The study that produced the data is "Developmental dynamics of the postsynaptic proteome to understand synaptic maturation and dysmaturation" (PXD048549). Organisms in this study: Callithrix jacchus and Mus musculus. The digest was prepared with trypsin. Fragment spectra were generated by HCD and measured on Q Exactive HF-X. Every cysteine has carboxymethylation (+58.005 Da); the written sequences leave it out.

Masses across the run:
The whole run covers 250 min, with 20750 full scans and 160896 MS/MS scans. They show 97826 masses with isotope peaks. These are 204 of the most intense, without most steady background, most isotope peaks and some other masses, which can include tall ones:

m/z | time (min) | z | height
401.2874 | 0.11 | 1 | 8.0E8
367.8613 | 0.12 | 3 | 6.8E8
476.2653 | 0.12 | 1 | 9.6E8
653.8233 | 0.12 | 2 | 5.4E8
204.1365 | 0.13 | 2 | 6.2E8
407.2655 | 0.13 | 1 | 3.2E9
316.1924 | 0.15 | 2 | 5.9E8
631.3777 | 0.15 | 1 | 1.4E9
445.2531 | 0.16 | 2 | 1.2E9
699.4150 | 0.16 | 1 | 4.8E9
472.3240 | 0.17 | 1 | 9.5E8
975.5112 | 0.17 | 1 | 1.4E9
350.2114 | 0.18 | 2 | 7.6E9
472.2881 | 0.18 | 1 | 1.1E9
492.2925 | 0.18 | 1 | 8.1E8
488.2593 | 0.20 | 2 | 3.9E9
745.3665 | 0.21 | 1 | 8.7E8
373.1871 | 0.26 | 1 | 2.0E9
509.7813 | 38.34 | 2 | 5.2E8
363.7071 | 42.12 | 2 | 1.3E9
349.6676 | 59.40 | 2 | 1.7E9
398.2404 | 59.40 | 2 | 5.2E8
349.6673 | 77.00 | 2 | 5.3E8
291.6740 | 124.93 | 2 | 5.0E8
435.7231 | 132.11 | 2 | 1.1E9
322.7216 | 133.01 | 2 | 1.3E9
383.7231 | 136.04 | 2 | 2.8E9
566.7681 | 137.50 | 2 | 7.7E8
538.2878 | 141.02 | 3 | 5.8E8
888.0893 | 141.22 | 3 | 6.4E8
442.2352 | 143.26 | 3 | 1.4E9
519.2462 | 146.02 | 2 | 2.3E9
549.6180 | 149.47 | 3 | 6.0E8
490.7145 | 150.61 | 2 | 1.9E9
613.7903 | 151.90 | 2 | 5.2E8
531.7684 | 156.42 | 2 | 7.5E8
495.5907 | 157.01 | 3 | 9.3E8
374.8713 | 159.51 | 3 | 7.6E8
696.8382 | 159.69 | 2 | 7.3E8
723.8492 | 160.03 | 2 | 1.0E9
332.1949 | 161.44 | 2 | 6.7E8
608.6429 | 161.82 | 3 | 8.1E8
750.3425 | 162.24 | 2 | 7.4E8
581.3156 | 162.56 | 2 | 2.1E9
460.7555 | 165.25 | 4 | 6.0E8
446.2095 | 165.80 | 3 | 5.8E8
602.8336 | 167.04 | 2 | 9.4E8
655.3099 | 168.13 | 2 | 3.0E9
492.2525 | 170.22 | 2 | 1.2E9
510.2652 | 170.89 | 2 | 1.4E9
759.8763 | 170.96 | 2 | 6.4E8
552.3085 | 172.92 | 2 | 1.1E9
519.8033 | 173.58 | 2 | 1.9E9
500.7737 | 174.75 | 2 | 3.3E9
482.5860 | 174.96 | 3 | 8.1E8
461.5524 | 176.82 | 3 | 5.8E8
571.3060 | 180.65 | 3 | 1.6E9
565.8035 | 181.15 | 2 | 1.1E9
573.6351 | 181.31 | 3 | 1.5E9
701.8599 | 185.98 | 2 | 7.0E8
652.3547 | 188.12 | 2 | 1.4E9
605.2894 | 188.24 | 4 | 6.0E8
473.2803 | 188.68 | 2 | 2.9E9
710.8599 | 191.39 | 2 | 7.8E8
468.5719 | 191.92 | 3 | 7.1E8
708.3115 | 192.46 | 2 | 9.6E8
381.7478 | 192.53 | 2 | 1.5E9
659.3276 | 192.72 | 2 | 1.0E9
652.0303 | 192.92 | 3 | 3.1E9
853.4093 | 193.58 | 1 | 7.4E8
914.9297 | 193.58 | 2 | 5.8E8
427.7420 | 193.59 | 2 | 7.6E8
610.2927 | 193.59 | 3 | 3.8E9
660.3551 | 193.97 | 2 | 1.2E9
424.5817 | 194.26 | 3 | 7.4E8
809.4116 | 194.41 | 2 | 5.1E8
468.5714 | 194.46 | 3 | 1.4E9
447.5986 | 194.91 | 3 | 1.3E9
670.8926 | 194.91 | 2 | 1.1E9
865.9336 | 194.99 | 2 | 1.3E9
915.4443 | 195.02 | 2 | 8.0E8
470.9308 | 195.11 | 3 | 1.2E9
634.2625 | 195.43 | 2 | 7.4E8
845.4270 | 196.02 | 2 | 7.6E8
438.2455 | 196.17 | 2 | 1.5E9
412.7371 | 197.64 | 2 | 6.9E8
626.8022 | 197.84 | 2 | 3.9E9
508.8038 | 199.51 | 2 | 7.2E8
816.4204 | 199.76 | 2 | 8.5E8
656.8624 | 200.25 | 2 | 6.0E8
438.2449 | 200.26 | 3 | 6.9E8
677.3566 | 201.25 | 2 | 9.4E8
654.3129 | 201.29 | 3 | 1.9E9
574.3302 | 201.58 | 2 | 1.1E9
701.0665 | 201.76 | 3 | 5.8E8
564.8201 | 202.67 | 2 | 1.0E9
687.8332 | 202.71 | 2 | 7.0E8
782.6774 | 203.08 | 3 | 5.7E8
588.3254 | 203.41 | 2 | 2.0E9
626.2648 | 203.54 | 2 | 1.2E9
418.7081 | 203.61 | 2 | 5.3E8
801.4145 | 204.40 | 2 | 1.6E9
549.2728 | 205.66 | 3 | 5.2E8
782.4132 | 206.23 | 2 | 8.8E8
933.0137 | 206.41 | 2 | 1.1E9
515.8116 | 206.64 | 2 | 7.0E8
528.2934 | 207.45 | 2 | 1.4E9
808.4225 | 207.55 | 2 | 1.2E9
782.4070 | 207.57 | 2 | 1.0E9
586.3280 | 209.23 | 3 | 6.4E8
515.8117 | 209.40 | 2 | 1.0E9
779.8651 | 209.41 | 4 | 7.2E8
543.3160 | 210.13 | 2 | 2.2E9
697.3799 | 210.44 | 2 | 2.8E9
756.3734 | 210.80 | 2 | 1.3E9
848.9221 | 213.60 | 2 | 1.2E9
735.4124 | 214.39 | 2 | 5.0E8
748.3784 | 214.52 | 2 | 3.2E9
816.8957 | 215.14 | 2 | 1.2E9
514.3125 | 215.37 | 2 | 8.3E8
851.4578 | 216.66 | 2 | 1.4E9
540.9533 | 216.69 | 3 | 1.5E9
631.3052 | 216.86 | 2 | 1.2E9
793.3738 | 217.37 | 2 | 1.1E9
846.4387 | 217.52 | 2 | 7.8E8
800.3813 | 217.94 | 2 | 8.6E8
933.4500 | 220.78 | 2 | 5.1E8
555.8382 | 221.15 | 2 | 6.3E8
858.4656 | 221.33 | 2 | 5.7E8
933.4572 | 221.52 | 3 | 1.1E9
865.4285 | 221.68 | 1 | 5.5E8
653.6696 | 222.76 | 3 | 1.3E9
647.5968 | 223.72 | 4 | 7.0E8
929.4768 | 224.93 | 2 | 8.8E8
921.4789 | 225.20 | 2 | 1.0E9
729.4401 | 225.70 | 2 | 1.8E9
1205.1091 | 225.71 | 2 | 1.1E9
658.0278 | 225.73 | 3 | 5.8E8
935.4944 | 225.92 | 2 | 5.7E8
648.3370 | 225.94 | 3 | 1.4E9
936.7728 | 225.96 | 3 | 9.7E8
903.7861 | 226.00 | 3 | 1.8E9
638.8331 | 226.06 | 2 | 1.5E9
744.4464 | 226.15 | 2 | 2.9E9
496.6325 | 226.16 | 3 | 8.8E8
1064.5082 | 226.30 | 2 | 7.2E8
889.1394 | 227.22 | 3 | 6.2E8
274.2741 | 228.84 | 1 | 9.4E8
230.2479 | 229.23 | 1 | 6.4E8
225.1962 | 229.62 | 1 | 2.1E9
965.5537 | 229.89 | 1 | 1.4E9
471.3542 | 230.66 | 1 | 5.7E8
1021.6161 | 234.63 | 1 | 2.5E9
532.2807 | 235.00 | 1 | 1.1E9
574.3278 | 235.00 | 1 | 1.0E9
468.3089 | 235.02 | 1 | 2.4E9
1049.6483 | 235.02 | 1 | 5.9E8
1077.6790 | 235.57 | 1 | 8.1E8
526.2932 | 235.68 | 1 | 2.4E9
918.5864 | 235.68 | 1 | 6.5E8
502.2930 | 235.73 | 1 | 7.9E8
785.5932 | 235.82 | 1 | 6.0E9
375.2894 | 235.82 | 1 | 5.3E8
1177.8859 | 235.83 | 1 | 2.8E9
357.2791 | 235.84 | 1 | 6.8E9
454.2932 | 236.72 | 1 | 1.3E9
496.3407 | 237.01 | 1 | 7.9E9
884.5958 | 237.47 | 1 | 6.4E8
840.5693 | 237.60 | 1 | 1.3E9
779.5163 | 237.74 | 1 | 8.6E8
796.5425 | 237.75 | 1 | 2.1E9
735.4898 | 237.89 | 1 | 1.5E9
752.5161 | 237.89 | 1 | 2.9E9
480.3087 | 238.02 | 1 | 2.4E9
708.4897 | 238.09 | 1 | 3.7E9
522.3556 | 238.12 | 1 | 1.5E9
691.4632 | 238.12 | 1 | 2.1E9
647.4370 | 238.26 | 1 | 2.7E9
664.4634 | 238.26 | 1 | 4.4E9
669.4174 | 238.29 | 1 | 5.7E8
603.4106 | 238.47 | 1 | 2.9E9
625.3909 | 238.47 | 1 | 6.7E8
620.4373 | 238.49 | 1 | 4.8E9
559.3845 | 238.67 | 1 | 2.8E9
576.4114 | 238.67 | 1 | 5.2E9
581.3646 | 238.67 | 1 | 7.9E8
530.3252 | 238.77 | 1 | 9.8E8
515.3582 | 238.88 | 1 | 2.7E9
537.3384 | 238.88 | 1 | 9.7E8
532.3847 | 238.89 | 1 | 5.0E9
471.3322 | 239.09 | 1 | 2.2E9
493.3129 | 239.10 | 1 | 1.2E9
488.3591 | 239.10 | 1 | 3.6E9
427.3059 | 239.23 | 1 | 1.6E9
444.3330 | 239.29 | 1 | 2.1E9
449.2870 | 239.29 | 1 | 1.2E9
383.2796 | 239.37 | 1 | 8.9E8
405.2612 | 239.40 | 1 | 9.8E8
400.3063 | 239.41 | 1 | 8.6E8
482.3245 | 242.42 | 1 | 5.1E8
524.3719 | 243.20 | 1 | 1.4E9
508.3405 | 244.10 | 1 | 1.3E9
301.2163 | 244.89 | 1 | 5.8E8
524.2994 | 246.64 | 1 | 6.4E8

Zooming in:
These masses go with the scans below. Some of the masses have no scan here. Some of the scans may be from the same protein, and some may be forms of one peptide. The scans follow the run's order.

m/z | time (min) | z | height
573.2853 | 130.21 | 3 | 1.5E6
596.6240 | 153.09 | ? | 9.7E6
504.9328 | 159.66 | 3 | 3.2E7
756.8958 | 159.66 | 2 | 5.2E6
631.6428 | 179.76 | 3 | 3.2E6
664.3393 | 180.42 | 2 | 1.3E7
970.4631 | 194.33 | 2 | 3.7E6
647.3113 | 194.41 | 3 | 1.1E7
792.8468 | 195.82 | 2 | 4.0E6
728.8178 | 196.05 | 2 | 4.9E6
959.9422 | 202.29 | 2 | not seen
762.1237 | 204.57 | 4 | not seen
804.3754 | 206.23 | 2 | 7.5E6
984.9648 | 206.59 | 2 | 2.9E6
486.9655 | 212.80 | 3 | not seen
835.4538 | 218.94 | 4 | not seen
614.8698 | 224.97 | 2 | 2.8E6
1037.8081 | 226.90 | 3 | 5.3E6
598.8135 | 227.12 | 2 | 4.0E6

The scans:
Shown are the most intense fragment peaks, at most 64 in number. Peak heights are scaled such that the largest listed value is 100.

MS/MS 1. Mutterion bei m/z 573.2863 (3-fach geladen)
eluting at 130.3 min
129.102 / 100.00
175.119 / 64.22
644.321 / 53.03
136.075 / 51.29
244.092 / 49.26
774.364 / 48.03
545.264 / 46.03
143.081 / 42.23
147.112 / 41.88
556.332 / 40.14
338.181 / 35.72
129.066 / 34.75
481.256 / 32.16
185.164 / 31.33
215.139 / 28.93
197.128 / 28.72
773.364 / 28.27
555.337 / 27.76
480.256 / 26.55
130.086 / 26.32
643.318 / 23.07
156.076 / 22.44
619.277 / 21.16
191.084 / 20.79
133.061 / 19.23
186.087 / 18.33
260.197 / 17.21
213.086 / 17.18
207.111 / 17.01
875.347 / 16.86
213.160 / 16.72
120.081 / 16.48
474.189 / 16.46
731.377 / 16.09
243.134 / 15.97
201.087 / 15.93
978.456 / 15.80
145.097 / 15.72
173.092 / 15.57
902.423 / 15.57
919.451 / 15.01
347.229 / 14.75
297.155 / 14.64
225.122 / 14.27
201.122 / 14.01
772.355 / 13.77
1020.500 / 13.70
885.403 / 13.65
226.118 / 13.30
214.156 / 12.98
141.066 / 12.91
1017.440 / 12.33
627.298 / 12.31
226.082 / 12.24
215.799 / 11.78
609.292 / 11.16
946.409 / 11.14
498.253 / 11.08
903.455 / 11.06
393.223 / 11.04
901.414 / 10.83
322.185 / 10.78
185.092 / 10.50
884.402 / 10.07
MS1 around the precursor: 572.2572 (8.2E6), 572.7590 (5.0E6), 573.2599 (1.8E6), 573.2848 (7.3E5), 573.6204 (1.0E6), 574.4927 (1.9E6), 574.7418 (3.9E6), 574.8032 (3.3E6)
Matched peaks:
m/z 147.112: y1
m/z 619.277: y5
m/z 978.456: y9
m/z 627.298: b6
m/z 129.102: y1-H2O
m/z 130.086: y1-NH3
m/z 225.122: b2-NH3
m/z 480.256: b5-H2O
m/z 609.292: b6-H2O
m/z 214.156: a2
Call: QLGQAEIGSSKPDMEK
Match confidence: 0.90
Also possible: none

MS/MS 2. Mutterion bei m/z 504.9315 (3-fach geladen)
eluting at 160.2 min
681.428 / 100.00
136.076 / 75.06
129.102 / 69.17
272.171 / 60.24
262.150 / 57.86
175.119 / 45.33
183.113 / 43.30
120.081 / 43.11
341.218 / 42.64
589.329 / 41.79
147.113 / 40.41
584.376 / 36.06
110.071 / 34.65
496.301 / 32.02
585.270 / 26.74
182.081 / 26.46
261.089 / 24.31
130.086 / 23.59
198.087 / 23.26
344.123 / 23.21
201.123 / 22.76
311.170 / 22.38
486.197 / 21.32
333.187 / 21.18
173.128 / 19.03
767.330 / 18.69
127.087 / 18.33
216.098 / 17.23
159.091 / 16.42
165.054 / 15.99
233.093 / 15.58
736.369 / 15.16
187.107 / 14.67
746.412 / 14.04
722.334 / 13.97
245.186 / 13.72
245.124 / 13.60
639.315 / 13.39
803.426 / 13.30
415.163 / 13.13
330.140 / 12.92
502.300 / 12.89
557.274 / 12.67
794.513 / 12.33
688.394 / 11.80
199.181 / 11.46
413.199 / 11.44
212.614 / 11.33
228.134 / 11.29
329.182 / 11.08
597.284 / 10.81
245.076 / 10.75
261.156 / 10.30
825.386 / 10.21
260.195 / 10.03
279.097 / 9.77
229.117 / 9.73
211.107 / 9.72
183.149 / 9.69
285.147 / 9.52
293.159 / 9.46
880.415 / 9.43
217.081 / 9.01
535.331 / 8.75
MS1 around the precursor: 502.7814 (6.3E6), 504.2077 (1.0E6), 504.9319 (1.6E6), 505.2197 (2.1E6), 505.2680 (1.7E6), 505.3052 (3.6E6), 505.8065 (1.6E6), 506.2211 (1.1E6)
Matched peaks:
m/z 147.113: y1
m/z 260.195: y2
m/z 502.300: y5
m/z 589.329: y6
m/z 688.394: y7
m/z 803.426: y8
m/z 597.284: b5
m/z 825.386: b7
m/z 413.199: b7++
m/z 129.102: y1-H2O
m/z 130.086: y1-NH3
m/z 110.071: Imm-H
Call: GKHCILDVSGNAIK
Match confidence: 0.99
Also possible: none
Probably co-isolated: QSLPPGLAVK [z=2] - b2 216.098, b3 329.182, y6 584.376, y7 681.428, y8 794.513

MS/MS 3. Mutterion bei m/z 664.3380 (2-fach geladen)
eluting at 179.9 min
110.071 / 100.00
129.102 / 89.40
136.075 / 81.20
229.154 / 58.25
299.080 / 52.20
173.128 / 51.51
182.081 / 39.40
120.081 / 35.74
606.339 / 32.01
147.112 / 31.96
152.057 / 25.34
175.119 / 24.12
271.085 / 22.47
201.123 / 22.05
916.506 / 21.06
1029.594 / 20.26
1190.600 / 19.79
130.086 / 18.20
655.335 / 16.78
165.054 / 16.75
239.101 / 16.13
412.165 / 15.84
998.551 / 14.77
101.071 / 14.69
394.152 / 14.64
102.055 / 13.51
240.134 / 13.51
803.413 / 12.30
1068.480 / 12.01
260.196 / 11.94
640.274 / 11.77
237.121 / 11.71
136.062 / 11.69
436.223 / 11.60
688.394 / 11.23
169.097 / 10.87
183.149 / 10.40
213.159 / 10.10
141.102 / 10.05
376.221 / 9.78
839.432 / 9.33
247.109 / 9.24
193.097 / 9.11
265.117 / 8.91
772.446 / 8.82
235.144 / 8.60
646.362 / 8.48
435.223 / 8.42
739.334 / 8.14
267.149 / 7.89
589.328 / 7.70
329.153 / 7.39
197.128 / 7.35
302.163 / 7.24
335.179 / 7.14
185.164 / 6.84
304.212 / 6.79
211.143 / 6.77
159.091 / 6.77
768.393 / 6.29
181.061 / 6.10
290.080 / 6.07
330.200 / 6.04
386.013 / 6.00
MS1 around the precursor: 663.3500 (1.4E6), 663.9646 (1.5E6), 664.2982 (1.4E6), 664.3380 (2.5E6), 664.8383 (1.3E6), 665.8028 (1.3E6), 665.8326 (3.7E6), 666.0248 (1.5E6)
Compared with scan 2, this peptide measures about 185.11 Da lighter. The peaks in common include scan 2's y1, y2, y6, y7 and y8. Moved by the same mass: scan 2's b5 to 412.165 (b3 here), b7 to 640.274 (b5 here).
Matched peaks:
m/z 147.112: y1
m/z 260.196: y2
m/z 589.328: y6
m/z 688.394: y7
m/z 803.413: y8
m/z 916.506: y9
m/z 1029.594: y10
m/z 1190.600: y11
m/z 299.080: b2
m/z 412.165: b3
m/z 640.274: b5
m/z 739.334: b6
m/z 1068.480: b10
m/z 129.102: y1-H2O
m/z 130.086: y1-NH3
m/z 394.152: b3-H2O
m/z 271.085: a2
m/z 655.335: parent-H2O++
m/z 110.071: Imm-H
Call: HCILDVSGNAIK
Match confidence: 0.99
Also possible: none

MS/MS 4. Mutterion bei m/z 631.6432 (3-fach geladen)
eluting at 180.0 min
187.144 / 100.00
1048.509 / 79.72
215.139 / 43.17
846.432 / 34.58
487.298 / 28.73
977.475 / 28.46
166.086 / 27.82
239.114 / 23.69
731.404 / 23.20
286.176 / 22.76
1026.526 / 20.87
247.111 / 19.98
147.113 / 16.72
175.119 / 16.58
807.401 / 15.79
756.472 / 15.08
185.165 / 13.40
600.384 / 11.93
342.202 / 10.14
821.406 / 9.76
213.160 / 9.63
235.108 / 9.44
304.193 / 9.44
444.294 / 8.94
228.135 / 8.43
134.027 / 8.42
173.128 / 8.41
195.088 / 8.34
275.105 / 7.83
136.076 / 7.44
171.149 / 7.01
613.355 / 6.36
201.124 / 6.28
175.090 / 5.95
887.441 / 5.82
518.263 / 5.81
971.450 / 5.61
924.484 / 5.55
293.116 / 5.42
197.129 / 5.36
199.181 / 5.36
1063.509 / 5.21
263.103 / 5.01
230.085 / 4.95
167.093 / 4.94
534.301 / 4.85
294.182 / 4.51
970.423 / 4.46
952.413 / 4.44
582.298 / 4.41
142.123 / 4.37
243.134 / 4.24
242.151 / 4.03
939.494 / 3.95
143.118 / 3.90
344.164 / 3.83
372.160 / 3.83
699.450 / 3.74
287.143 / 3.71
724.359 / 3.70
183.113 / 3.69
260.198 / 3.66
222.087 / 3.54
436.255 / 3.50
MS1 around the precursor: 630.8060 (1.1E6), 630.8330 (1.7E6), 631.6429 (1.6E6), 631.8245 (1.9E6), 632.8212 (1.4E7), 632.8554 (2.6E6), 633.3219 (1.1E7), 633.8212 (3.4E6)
Matched peaks:
m/z 175.119: y1
m/z 487.298: y4
m/z 600.384: y5
m/z 699.450: y6
m/z 756.472: y7
m/z 247.111: b2
m/z 183.113: b2-CH4SO
Call: VM[+15.9949]LEGDSEEMGVIPSKR
Match confidence: 0.90
Also possible: none

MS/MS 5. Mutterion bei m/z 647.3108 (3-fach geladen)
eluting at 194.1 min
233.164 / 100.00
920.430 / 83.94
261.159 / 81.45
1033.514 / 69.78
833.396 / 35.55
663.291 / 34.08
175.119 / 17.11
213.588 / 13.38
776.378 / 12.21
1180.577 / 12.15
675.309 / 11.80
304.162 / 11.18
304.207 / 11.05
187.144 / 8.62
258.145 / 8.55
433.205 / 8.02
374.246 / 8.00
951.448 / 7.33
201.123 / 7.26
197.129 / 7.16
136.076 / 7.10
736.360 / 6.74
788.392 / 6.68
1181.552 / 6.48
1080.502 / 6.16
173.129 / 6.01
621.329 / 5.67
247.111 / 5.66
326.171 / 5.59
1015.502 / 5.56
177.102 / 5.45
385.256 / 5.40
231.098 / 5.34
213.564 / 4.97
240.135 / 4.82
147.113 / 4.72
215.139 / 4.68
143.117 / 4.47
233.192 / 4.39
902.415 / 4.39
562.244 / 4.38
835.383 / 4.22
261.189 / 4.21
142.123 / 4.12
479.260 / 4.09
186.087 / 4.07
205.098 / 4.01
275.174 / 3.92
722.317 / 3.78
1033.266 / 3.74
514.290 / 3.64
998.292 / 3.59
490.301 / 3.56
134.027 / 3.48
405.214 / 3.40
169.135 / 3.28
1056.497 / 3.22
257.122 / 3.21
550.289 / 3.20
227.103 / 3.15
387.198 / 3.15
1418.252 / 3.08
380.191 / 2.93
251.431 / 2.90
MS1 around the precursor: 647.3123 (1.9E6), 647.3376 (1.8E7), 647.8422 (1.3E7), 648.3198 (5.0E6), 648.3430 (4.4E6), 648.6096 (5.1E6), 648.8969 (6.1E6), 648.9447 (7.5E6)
Matched peaks:
m/z 147.113: y1
m/z 275.174: y2
m/z 479.260: y4
m/z 240.135: y4++
m/z 550.289: y5
m/z 621.329: y6
m/z 736.360: y7
m/z 205.098: b2
m/z 722.317: b6
m/z 833.396: b16++
m/z 258.145: y2-NH3
m/z 405.214: y3-NH3
m/z 177.102: a2
Call: GFIKDCPSGQLDAAGFQK
Match confidence: 0.90
Also possible: none
Probably co-isolated: IFLSGITEEER [z=2] - y1 175.119, b2 261.159, y2 304.162, b3 374.246, y3 433.205, y4 562.244, y5 663.291, y6 776.378, y8 920.430, y9 1033.514

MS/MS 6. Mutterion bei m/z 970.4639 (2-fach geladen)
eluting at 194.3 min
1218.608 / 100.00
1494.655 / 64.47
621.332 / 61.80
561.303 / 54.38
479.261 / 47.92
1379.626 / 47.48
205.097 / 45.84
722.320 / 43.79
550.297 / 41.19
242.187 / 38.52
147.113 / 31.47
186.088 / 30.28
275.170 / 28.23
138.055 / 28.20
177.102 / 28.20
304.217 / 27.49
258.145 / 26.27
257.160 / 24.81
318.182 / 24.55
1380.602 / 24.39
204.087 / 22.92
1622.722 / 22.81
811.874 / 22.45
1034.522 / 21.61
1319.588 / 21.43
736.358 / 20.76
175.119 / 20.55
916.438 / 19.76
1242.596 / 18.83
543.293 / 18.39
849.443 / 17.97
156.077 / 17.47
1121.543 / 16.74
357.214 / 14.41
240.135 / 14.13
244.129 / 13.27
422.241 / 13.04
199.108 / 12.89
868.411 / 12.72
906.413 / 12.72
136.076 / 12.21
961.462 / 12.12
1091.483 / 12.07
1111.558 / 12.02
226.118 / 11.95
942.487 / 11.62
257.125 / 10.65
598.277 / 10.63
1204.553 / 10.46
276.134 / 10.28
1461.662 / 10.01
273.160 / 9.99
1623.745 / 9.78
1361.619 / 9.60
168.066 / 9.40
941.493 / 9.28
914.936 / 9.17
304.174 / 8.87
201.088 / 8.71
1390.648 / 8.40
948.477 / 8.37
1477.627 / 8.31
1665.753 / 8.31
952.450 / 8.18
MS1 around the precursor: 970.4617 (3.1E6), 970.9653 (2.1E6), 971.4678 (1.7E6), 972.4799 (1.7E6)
The same neutral mass as scan 5, in a different charge state and at about the same time. Shared peaks include that scan's b2, b6, y1, y2, y4, y5, y6 and y7.
Matched peaks:
m/z 147.113: y1
m/z 275.170: y2
m/z 422.241: y3
m/z 479.261: y4
m/z 550.297: y5
m/z 621.332: y6
m/z 736.358: y7
m/z 849.443: y8
m/z 1034.522: y10
m/z 1121.543: y11
m/z 1218.608: y12
m/z 1379.626: y13
m/z 1494.655: y14
m/z 1622.722: y15
m/z 811.874: y15++
m/z 868.411: y16++
m/z 205.097: b2
m/z 318.182: b3
m/z 561.303: b5
m/z 722.320: b6
m/z 906.413: b8
m/z 1091.483: b10
m/z 1204.553: b11
m/z 1319.588: b12
m/z 1390.648: b13
m/z 1461.662: b14
m/z 1665.753: b16
m/z 257.160: y2-H2O
m/z 258.145: y2-NH3
m/z 1361.619: y13-H2O
m/z 1477.627: y14-NH3
m/z 543.293: b5-H2O
m/z 177.102: a2
m/z 961.462: parent-H2O++
m/z 186.088: GQ internal
m/z 242.187: IK internal
m/z 244.129: KD internal
m/z 276.134: FQ internal
m/z 357.214: IKD internal
m/z 598.277: PSGQLD internal
Call: GFIKDCPSGQLDAAGFQK
Match confidence: 0.99
Also possible: none

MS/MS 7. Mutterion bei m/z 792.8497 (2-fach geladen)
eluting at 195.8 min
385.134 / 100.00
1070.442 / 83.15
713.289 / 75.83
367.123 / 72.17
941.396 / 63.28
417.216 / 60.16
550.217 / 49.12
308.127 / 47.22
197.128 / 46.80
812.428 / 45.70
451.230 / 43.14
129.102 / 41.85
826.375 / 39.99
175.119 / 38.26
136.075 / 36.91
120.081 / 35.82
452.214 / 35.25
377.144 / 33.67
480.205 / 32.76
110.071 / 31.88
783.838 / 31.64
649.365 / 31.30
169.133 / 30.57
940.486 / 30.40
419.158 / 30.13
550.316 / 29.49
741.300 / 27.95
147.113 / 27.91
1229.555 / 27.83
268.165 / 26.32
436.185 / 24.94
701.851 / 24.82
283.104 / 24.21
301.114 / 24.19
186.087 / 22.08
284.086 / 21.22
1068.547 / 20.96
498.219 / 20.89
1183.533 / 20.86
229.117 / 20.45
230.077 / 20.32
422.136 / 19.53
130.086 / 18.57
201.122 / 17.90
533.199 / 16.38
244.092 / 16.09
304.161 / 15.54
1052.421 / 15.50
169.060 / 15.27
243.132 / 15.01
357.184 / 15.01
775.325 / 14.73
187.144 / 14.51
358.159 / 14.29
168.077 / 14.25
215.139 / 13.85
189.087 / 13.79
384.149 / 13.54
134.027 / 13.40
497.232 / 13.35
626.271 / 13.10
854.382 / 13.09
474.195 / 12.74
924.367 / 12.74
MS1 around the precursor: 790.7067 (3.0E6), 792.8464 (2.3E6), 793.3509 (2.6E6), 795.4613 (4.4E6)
Matched peaks:
m/z 147.113: y1
m/z 308.127: y2
m/z 436.185: y3
m/z 713.289: y5
m/z 826.375: y6
m/z 941.396: y7
m/z 1070.442: y8
m/z 1183.533: y9
m/z 186.087: b2
m/z 301.114: b3
m/z 129.102: y1-H2O
m/z 130.086: y1-NH3
m/z 419.158: y3-NH3
m/z 533.199: y4-NH3
m/z 924.367: y7-NH3
m/z 168.077: b2-H2O
m/z 169.060: b2-NH3
m/z 283.104: b3-H2O
m/z 284.086: b3-NH3
m/z 384.149: b4-H2O
m/z 385.134: b4-NH3
m/z 497.232: b5-H2O
m/z 498.219: b5-NH3
m/z 626.271: b6-H2O
m/z 741.300: b7-H2O
m/z 854.382: b8-H2O
m/z 783.838: parent-H2O++
m/z 187.144: TL-CO internal
m/z 197.128: TL-H2O internal
m/z 201.122: DI-CO internal
m/z 215.139: TL internal
m/z 229.117: DI internal
m/z 243.132: LE internal
m/z 358.159: LED internal
m/z 136.075: Imm-Y
Call: QGDTLEDIYNQCK
Match confidence: 0.99
Also possible: none

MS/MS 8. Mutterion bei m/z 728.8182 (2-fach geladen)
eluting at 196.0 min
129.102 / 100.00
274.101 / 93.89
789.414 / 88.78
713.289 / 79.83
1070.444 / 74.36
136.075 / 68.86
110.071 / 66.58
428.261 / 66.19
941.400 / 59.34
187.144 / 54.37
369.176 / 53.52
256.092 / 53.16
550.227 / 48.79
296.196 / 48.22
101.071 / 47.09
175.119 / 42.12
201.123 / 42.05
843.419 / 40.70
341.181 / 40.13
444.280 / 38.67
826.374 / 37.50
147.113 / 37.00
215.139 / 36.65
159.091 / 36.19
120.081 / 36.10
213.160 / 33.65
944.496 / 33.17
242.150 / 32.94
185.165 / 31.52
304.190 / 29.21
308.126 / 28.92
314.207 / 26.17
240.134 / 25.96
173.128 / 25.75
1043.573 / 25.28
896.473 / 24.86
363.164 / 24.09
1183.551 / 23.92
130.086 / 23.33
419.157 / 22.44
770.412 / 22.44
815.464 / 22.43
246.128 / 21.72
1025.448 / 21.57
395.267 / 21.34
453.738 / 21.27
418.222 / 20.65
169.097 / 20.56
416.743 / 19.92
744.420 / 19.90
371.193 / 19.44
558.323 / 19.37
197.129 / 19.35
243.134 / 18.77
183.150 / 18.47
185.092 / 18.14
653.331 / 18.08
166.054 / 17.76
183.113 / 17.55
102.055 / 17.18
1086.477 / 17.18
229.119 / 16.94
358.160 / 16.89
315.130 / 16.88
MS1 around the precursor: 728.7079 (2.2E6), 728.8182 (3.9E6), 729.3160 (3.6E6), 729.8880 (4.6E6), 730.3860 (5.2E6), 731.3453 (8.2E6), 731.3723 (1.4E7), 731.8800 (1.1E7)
Against scan 7, this peptide measures about 128.06 Da lighter. The peaks in common include scan 7's y1, y2, y5, y6, y7 and y8.
Matched peaks:
m/z 147.113: y1
m/z 308.126: y2
m/z 550.227: y4
m/z 713.289: y5
m/z 826.374: y6
m/z 941.400: y7
m/z 1070.444: y8
m/z 274.101: b3
m/z 129.102: y1-H2O
m/z 130.086: y1-NH3
m/z 419.157: y3-NH3
m/z 256.092: b3-H2O
m/z 369.176: b4-H2O
m/z 358.160: LED internal
m/z 101.071: Imm-Q
m/z 102.055: Imm-E
m/z 136.075: Imm-Y
Call: GDTLEDIYNQCK
Match confidence: 0.99
Also possible: none

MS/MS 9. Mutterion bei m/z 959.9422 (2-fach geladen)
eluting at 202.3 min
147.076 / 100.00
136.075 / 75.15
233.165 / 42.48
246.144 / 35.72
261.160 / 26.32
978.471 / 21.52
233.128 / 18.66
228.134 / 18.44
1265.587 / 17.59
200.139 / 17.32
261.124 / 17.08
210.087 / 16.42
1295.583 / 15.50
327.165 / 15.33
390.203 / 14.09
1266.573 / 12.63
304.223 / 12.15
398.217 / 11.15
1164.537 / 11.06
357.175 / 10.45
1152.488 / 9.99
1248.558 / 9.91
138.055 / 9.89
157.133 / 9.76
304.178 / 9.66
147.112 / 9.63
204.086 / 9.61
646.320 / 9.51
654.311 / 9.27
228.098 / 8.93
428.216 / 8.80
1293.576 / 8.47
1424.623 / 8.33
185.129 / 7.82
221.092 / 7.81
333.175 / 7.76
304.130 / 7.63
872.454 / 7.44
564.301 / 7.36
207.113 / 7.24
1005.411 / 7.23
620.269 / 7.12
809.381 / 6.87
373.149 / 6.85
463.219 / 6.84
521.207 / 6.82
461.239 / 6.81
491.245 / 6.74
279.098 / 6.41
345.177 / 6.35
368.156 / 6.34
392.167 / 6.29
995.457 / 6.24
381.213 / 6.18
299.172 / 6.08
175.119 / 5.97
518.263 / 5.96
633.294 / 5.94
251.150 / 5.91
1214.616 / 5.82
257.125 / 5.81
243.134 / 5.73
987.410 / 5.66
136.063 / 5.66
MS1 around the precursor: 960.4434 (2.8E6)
Matched peaks:
m/z 147.076: y1
m/z 246.144: y2
m/z 333.175: y3
m/z 491.245: y5
m/z 654.311: y6
m/z 261.160: b2
m/z 390.203: b3
m/z 461.239: b4
m/z 518.263: b5
m/z 646.320: b6
m/z 809.381: b7
m/z 1152.488: b10
m/z 1265.587: b11
m/z 228.134: y2-H2O
m/z 1248.558: b11-NH3
m/z 233.165: a2
m/z 221.092: YG internal
m/z 243.134: IE internal
m/z 257.125: AGQ internal
m/z 345.177: GTSV internal
m/z 136.075: Imm-Y
Call: FIEAGQYNDNLYGTSVQ
Match confidence: 0.99
Also possible: none

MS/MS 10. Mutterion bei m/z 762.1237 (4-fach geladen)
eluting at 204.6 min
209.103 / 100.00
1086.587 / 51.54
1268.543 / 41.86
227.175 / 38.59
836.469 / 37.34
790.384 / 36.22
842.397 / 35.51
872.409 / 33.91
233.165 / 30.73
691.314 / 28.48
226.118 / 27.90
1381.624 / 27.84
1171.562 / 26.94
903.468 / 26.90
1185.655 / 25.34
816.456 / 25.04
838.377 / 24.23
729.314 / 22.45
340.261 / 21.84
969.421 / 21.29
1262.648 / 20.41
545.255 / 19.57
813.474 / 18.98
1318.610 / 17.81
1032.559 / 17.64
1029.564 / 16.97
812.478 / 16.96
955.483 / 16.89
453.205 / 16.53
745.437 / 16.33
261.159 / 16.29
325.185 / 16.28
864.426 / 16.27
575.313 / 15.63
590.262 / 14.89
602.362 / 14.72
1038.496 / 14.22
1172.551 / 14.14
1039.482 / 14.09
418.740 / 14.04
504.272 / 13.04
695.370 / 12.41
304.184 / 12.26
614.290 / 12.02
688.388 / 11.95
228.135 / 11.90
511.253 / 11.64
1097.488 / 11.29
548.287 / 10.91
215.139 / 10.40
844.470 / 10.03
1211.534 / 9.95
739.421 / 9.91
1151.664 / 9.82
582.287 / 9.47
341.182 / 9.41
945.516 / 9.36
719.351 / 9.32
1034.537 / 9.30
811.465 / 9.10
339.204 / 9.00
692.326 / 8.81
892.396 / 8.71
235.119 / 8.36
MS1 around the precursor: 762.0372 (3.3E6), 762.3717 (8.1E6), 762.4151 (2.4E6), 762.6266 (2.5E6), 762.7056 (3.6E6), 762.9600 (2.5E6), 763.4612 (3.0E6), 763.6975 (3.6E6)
Matched peaks:
m/z 602.362: y5
m/z 739.421: y6
m/z 836.469: y7
m/z 418.740: y7++
m/z 864.426: y15++
m/z 614.290: b5
m/z 729.314: b6
m/z 842.397: b7
m/z 955.483: b8
m/z 1171.562: b10
m/z 1318.610: b11
Call: DRINDDLISEFPDKFGSCVPHTTRPK
Match confidence: 0.90
Also possible: none

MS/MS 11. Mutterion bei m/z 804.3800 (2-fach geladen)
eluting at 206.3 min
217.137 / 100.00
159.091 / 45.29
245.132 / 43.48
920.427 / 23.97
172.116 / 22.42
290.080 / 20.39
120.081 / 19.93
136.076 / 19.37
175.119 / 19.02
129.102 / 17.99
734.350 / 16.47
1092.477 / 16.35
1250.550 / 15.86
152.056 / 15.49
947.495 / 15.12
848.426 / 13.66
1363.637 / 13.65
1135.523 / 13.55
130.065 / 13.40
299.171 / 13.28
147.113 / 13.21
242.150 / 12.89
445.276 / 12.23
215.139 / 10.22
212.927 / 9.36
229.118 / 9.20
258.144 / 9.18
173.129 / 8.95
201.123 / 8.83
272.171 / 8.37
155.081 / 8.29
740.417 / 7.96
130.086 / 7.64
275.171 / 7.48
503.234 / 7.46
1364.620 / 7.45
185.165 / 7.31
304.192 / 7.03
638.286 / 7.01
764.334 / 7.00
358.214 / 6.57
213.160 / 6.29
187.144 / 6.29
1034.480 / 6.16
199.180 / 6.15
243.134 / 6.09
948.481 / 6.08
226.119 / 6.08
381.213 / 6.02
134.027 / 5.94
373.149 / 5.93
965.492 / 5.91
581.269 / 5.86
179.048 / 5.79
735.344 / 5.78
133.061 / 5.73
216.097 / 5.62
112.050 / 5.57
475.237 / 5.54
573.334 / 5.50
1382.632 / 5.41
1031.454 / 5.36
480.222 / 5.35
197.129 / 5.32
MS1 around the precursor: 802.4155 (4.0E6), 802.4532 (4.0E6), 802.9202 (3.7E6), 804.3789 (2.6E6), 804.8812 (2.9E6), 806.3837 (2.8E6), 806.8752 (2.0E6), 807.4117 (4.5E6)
Matched peaks:
m/z 147.113: y1
m/z 275.171: y2
m/z 445.276: y4
m/z 573.334: y5
m/z 734.350: y6
m/z 920.427: y7
m/z 1135.523: y9
m/z 1250.550: y10
m/z 1363.637: y11
m/z 245.132: b2
m/z 358.214: b3
m/z 129.102: y1-H2O
m/z 130.086: y1-NH3
m/z 258.144: y2-NH3
m/z 1031.454: y8-NH3
m/z 217.137: a2
m/z 201.123: LD-CO internal
m/z 216.097: SQ internal
m/z 229.118: LD internal
m/z 242.150: LQ internal
m/z 290.080: CQ internal
m/z 299.171: QGL internal
m/z 159.091: Imm-W
Call: MILDSQWCQGLQK
Match confidence: 0.99
Also possible: none

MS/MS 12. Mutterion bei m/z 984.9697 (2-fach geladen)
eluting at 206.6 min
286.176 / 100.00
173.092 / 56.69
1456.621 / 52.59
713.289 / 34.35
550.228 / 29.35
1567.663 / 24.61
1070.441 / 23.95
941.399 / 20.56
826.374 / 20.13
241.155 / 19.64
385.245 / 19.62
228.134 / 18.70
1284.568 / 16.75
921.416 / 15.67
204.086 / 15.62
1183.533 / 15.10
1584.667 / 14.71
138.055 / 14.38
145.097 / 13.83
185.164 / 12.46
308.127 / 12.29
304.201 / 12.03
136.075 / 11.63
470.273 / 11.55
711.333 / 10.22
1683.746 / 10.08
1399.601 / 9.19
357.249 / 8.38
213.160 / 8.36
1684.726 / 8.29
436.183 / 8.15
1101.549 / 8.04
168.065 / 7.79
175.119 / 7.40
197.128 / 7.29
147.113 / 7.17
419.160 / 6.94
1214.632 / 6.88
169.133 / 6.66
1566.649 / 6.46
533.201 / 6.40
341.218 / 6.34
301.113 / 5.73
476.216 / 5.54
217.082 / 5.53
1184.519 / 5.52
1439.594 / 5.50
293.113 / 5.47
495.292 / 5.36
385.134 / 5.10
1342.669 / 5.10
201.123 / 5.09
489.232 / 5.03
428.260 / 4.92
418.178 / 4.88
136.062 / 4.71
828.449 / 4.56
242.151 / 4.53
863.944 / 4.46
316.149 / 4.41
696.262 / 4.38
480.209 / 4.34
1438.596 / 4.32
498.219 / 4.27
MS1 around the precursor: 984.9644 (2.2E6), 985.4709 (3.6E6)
Compared with scan 7, the neutral mass is about 384.24 Da heavier. Recurring here: scan 7's y1, y2, y3, y5, y6, y7, y8 and y9.
Matched peaks:
m/z 147.113: y1
m/z 308.127: y2
m/z 436.183: y3
m/z 550.228: y4
m/z 713.289: y5
m/z 826.374: y6
m/z 941.399: y7
m/z 1070.441: y8
m/z 1183.533: y9
m/z 1284.568: y10
m/z 1399.601: y11
m/z 1456.621: y12
m/z 1584.667: y13
m/z 1683.746: y14
m/z 173.092: b2
m/z 286.176: b3
m/z 385.245: b4
m/z 419.160: y3-NH3
m/z 533.201: y4-NH3
m/z 696.262: y5-NH3
m/z 1438.596: y12-H2O
m/z 1439.594: y12-NH3
m/z 1567.663: y13-NH3
m/z 495.292: b5-H2O
m/z 145.097: a2
m/z 357.249: a4
m/z 185.164: IV-CO internal
m/z 213.160: IV internal
m/z 217.082: DT internal
m/z 228.134: VQ internal
m/z 301.113: QGD internal
m/z 341.218: IVQ internal
m/z 136.075: Imm-Y
Call: TAIVQGDTLEDIYNQCK
Match confidence: 0.99
Also possible: none

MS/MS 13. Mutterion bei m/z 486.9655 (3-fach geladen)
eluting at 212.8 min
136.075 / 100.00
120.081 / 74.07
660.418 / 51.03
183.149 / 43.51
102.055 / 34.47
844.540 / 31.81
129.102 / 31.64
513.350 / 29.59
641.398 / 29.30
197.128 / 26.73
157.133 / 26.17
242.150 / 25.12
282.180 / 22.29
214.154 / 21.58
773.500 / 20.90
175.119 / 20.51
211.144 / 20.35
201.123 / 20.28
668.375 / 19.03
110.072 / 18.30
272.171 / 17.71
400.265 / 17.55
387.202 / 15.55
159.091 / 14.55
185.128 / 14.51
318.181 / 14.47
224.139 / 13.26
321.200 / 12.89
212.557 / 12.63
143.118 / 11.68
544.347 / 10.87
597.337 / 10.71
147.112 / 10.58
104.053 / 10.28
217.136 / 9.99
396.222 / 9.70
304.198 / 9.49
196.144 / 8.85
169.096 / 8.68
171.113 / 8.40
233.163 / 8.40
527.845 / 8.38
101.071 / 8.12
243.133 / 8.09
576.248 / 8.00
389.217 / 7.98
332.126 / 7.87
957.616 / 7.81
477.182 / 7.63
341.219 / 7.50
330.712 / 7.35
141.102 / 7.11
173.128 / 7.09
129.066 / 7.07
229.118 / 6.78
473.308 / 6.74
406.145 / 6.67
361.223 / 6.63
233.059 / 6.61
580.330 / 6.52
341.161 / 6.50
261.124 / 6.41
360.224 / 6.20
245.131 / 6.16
Matched peaks:
m/z 175.119: y1
m/z 272.171: y2
m/z 400.265: y3
m/z 513.350: y4
m/z 660.418: y5
m/z 330.712: y5++
m/z 773.500: y6
m/z 844.540: y7
m/z 957.616: y8
m/z 527.845: y9++
m/z 242.150: b2
m/z 224.139: b2-H2O
m/z 387.202: b3-H2O
m/z 597.337: b5-H2O
m/z 668.375: b6-H2O
m/z 101.071: a1
m/z 214.154: a2
m/z 157.133: IA-CO internal
m/z 183.149: PI-CO internal
m/z 185.128: IA internal
m/z 211.144: PI internal
m/z 261.124: YP internal
m/z 282.180: PIA internal
m/z 120.081: Imm-F
m/z 136.075: Imm-Y
Call: QLYPIAIFIKPR
Match confidence: 0.99
Also possible: none

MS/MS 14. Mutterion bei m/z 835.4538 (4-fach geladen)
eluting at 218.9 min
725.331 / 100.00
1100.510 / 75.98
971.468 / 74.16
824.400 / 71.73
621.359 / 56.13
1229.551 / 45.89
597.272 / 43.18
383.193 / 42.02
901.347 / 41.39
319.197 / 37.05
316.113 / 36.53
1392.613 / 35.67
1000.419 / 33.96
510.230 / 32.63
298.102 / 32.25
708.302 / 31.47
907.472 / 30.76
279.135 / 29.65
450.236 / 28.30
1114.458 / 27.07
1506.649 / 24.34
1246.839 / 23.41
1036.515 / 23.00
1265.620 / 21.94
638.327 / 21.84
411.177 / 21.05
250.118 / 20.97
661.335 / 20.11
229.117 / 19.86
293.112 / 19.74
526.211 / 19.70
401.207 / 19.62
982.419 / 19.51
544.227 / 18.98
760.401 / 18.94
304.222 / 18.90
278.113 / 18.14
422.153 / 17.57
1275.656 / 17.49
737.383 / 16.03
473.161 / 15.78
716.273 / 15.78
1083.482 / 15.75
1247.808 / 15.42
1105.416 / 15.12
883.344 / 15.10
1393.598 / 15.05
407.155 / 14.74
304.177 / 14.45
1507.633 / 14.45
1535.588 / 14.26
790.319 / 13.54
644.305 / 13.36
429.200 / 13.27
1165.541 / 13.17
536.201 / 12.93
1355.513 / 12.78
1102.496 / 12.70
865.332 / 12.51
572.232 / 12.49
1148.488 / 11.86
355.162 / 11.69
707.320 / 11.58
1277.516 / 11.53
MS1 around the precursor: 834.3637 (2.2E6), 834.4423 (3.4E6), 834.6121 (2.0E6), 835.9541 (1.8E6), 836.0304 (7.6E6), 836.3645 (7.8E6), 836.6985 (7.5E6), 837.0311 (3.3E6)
Matched peaks:
m/z 510.230: y4
m/z 638.327: y5
m/z 737.383: y6
m/z 1148.488: y9
m/z 1246.839: b12
Call: VLLLLRPGTGLIPDHGLAPSGLCSYVKPEQH
Match confidence: 0.60
Also possible: other (0.40)

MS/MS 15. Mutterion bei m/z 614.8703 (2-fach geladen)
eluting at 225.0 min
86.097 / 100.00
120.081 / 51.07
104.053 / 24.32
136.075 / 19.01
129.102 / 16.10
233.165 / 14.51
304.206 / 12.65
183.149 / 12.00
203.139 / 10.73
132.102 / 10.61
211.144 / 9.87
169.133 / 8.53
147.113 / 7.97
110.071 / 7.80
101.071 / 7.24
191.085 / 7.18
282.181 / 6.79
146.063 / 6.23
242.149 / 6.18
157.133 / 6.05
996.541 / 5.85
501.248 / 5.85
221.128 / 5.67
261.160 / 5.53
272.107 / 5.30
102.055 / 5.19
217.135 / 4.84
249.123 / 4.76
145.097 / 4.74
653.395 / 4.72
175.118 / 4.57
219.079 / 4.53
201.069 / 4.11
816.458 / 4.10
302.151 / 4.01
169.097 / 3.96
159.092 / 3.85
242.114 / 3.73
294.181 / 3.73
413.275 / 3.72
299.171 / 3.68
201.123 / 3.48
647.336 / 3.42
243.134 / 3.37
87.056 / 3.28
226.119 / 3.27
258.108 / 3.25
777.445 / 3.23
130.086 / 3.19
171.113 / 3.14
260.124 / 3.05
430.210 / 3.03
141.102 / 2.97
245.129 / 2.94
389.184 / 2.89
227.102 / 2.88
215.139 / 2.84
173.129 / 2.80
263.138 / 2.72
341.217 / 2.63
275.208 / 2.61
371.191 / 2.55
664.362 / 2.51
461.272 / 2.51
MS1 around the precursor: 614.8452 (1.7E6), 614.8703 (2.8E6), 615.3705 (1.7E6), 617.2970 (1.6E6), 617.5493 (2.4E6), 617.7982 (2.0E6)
Matched peaks:
m/z 132.102: y1
m/z 203.139: y2
m/z 413.275: y4
m/z 242.149: b2
m/z 341.217: b3
m/z 653.395: b6
m/z 816.458: b7
m/z 282.181: PIA internal
m/z 299.171: QVA internal
m/z 86.097: Imm-L/I
m/z 101.071: Imm-Q
m/z 136.075: Imm-Y
Call: LQVAQLYPIAI
Match confidence: 0.70
Also possible: other (0.30)

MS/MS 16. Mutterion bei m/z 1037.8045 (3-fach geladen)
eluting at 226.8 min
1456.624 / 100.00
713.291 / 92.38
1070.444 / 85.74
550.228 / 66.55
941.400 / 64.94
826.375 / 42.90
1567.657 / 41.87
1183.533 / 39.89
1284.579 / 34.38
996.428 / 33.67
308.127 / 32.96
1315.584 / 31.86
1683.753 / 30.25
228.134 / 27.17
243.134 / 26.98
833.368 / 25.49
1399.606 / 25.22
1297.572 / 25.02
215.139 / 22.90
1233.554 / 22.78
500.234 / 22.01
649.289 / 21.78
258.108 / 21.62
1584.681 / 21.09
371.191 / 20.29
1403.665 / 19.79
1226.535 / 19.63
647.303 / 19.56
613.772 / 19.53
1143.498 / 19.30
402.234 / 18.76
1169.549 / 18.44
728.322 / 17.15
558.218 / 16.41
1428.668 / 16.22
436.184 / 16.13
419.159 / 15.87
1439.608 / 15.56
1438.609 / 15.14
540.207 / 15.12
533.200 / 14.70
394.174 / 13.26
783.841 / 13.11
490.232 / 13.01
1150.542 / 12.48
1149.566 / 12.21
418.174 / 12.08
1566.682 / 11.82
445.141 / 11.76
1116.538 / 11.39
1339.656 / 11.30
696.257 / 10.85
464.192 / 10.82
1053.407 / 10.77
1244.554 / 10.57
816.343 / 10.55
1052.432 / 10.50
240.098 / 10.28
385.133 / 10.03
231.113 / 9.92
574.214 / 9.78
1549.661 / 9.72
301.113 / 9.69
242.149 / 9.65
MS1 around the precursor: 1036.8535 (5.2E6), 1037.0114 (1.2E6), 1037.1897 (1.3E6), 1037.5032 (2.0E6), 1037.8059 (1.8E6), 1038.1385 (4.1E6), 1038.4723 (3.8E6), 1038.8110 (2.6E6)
Relative to scan 12, the neutral mass is about 1142.47 Da heavier. Recurring here: scan 12's y7, y8, y9, y10, y11, y12, y13 and y14. Shifted by that mass: scan 12's b2 to 1315.584 (b11 here), b3 to 1428.668 (b12 here).
Matched peaks:
m/z 308.127: y2
m/z 436.184: y3
m/z 550.228: y4
m/z 713.291: y5
m/z 826.375: y6
m/z 941.400: y7
m/z 1070.444: y8
m/z 1183.533: y9
m/z 1284.579: y10
m/z 1399.606: y11
m/z 1456.624: y12
m/z 1584.681: y13
m/z 1683.753: y14
m/z 243.134: b2
m/z 371.191: b3
m/z 500.234: b4
m/z 647.303: b5
m/z 833.368: b7
m/z 996.428: b8
m/z 1143.498: b9
m/z 1244.554: b10
m/z 1315.584: b11
m/z 1428.668: b12
m/z 418.174: y3-H2O
m/z 419.159: y3-NH3
m/z 533.200: y4-NH3
m/z 1052.432: y8-H2O
m/z 1438.609: y12-H2O
m/z 1439.608: y12-NH3
m/z 1566.682: y13-H2O
m/z 1567.657: y13-NH3
m/z 783.841: y13-H2O++
m/z 816.343: b7-NH3
m/z 1226.535: b10-H2O
m/z 1297.572: b11-H2O
m/z 215.139: a2
m/z 228.134: VQ internal
m/z 240.098: EQ-H2O internal
m/z 258.108: EQ internal
m/z 301.113: QGD internal
Call: LEQEFGEYFTAIVQGDTLEDIYNQCK
Match confidence: 0.90
Also possible: none

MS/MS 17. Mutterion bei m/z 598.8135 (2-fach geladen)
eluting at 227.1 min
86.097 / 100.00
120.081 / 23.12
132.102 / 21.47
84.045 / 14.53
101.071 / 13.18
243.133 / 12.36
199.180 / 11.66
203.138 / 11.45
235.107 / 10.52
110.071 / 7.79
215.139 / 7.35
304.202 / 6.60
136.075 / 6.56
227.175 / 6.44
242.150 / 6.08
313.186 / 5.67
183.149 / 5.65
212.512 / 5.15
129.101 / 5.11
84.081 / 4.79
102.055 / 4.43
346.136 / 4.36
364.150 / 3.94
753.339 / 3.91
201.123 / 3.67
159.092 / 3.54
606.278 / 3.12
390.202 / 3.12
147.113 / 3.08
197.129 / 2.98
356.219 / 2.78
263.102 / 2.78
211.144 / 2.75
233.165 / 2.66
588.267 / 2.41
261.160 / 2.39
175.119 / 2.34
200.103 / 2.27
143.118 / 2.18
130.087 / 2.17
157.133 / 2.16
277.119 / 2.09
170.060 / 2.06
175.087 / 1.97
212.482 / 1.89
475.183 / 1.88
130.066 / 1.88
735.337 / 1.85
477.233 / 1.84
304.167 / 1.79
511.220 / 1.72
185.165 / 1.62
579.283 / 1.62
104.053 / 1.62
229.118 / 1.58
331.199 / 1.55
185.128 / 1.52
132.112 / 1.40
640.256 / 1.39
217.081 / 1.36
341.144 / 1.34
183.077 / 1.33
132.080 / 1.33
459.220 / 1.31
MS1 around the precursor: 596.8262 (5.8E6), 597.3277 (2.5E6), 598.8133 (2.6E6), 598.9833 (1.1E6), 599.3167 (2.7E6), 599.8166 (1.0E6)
Matched peaks:
m/z 132.102: y1
m/z 203.138: y2
m/z 331.199: y3
m/z 243.133: b2
m/z 390.202: b3
m/z 477.233: b4
m/z 606.278: b5
m/z 753.339: b6
m/z 185.128: y2-H2O
m/z 313.186: y3-H2O
m/z 459.220: b4-H2O
m/z 588.267: b5-H2O
m/z 735.337: b6-H2O
m/z 215.139: a2
m/z 200.103: QA internal
m/z 217.081: SE internal
m/z 233.165: FI-CO internal
m/z 235.107: FS internal
m/z 242.150: IQ internal
m/z 261.160: FI internal
m/z 277.119: EF internal
m/z 346.136: EFS-H2O internal
m/z 364.150: EFS internal
m/z 511.220: FSEF internal
m/z 84.045: Imm-E-H2O
m/z 86.097: Imm-L/I
m/z 101.071: Imm-Q
m/z 102.055: Imm-E
m/z 120.081: Imm-F
Call: IEFSEFIQAL
Match confidence: 0.99
Also possible: none

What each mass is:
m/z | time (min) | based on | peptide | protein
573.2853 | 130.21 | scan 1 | QLGQAEIGSSKPDMEK | MAGI3
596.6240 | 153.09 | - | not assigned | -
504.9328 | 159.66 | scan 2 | GKHCILDVSGNAIK | DLG2 (or a close relative)
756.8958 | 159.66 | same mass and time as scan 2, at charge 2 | GKHCILDVSGNAIK | DLG2 (or a close relative)
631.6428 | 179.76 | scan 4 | VM[+15.9949]LEGDSEEMGVIPSKR | DLG2
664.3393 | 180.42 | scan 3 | HCILDVSGNAIK | DLG2 (or a close relative)
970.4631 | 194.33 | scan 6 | GFIKDCPSGQLDAAGFQK | Ncs1
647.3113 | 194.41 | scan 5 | GFIKDCPSGQLDAAGFQK | Ncs1
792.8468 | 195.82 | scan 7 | QGDTLEDIYNQCK | DLG2
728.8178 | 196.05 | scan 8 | GDTLEDIYNQCK | DLG2
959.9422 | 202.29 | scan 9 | FIEAGQYNDNLYGTSVQ | DLG2
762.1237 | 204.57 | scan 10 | DRINDDLISEFPDKFGSCVPHTTRPK | DLG2
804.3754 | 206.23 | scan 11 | MILDSQWCQGLQK | MAGI3
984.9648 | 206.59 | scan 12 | TAIVQGDTLEDIYNQCK | DLG2
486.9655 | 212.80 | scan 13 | QLYPIAIFIKPR | DLG2
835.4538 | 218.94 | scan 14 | VLLLLRPGTGLIPDHGLAPSGLCSYVKPEQH (uncertain) | MAGI3, if the peptide is right
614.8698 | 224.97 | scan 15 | LQVAQLYPIAI (uncertain) | DLG2, if the peptide is right
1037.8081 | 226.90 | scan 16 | LEQEFGEYFTAIVQGDTLEDIYNQCK | DLG2
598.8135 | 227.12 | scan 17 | IEFSEFIQAL | Ncs1

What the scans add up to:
- Scans 1 and 11: 2 peptides of Membrane-associated guanylate kinase, WW and PDZ domain-containing protein 3 (MAGI3, U3FRJ0). These scans cover residues 379-394 and 603-615 of its 1125 residues. Scan 14 may belong here too.
- Scans 2, 3, 4, 7, 8, 9, 10, 12, 13 and 16: 10 peptides of Discs large MAGUK scaffold protein 2 (DLG2, A0A8J8YGJ9). These scans cover residues 584-600, 691-716, 744-760, 769-782, 788-799 and 826-851 of its 870 residues. 2 of the peptides could also come from a close relative. Scan 15 may belong here too.
- Scans 5, 6 and 17: 2 peptides of Neuronal calcium sensor 1 (Ncs1, Q8BNY6, Mus musculus). These scans cover residues 33-50 and 80-89 of its 190 residues.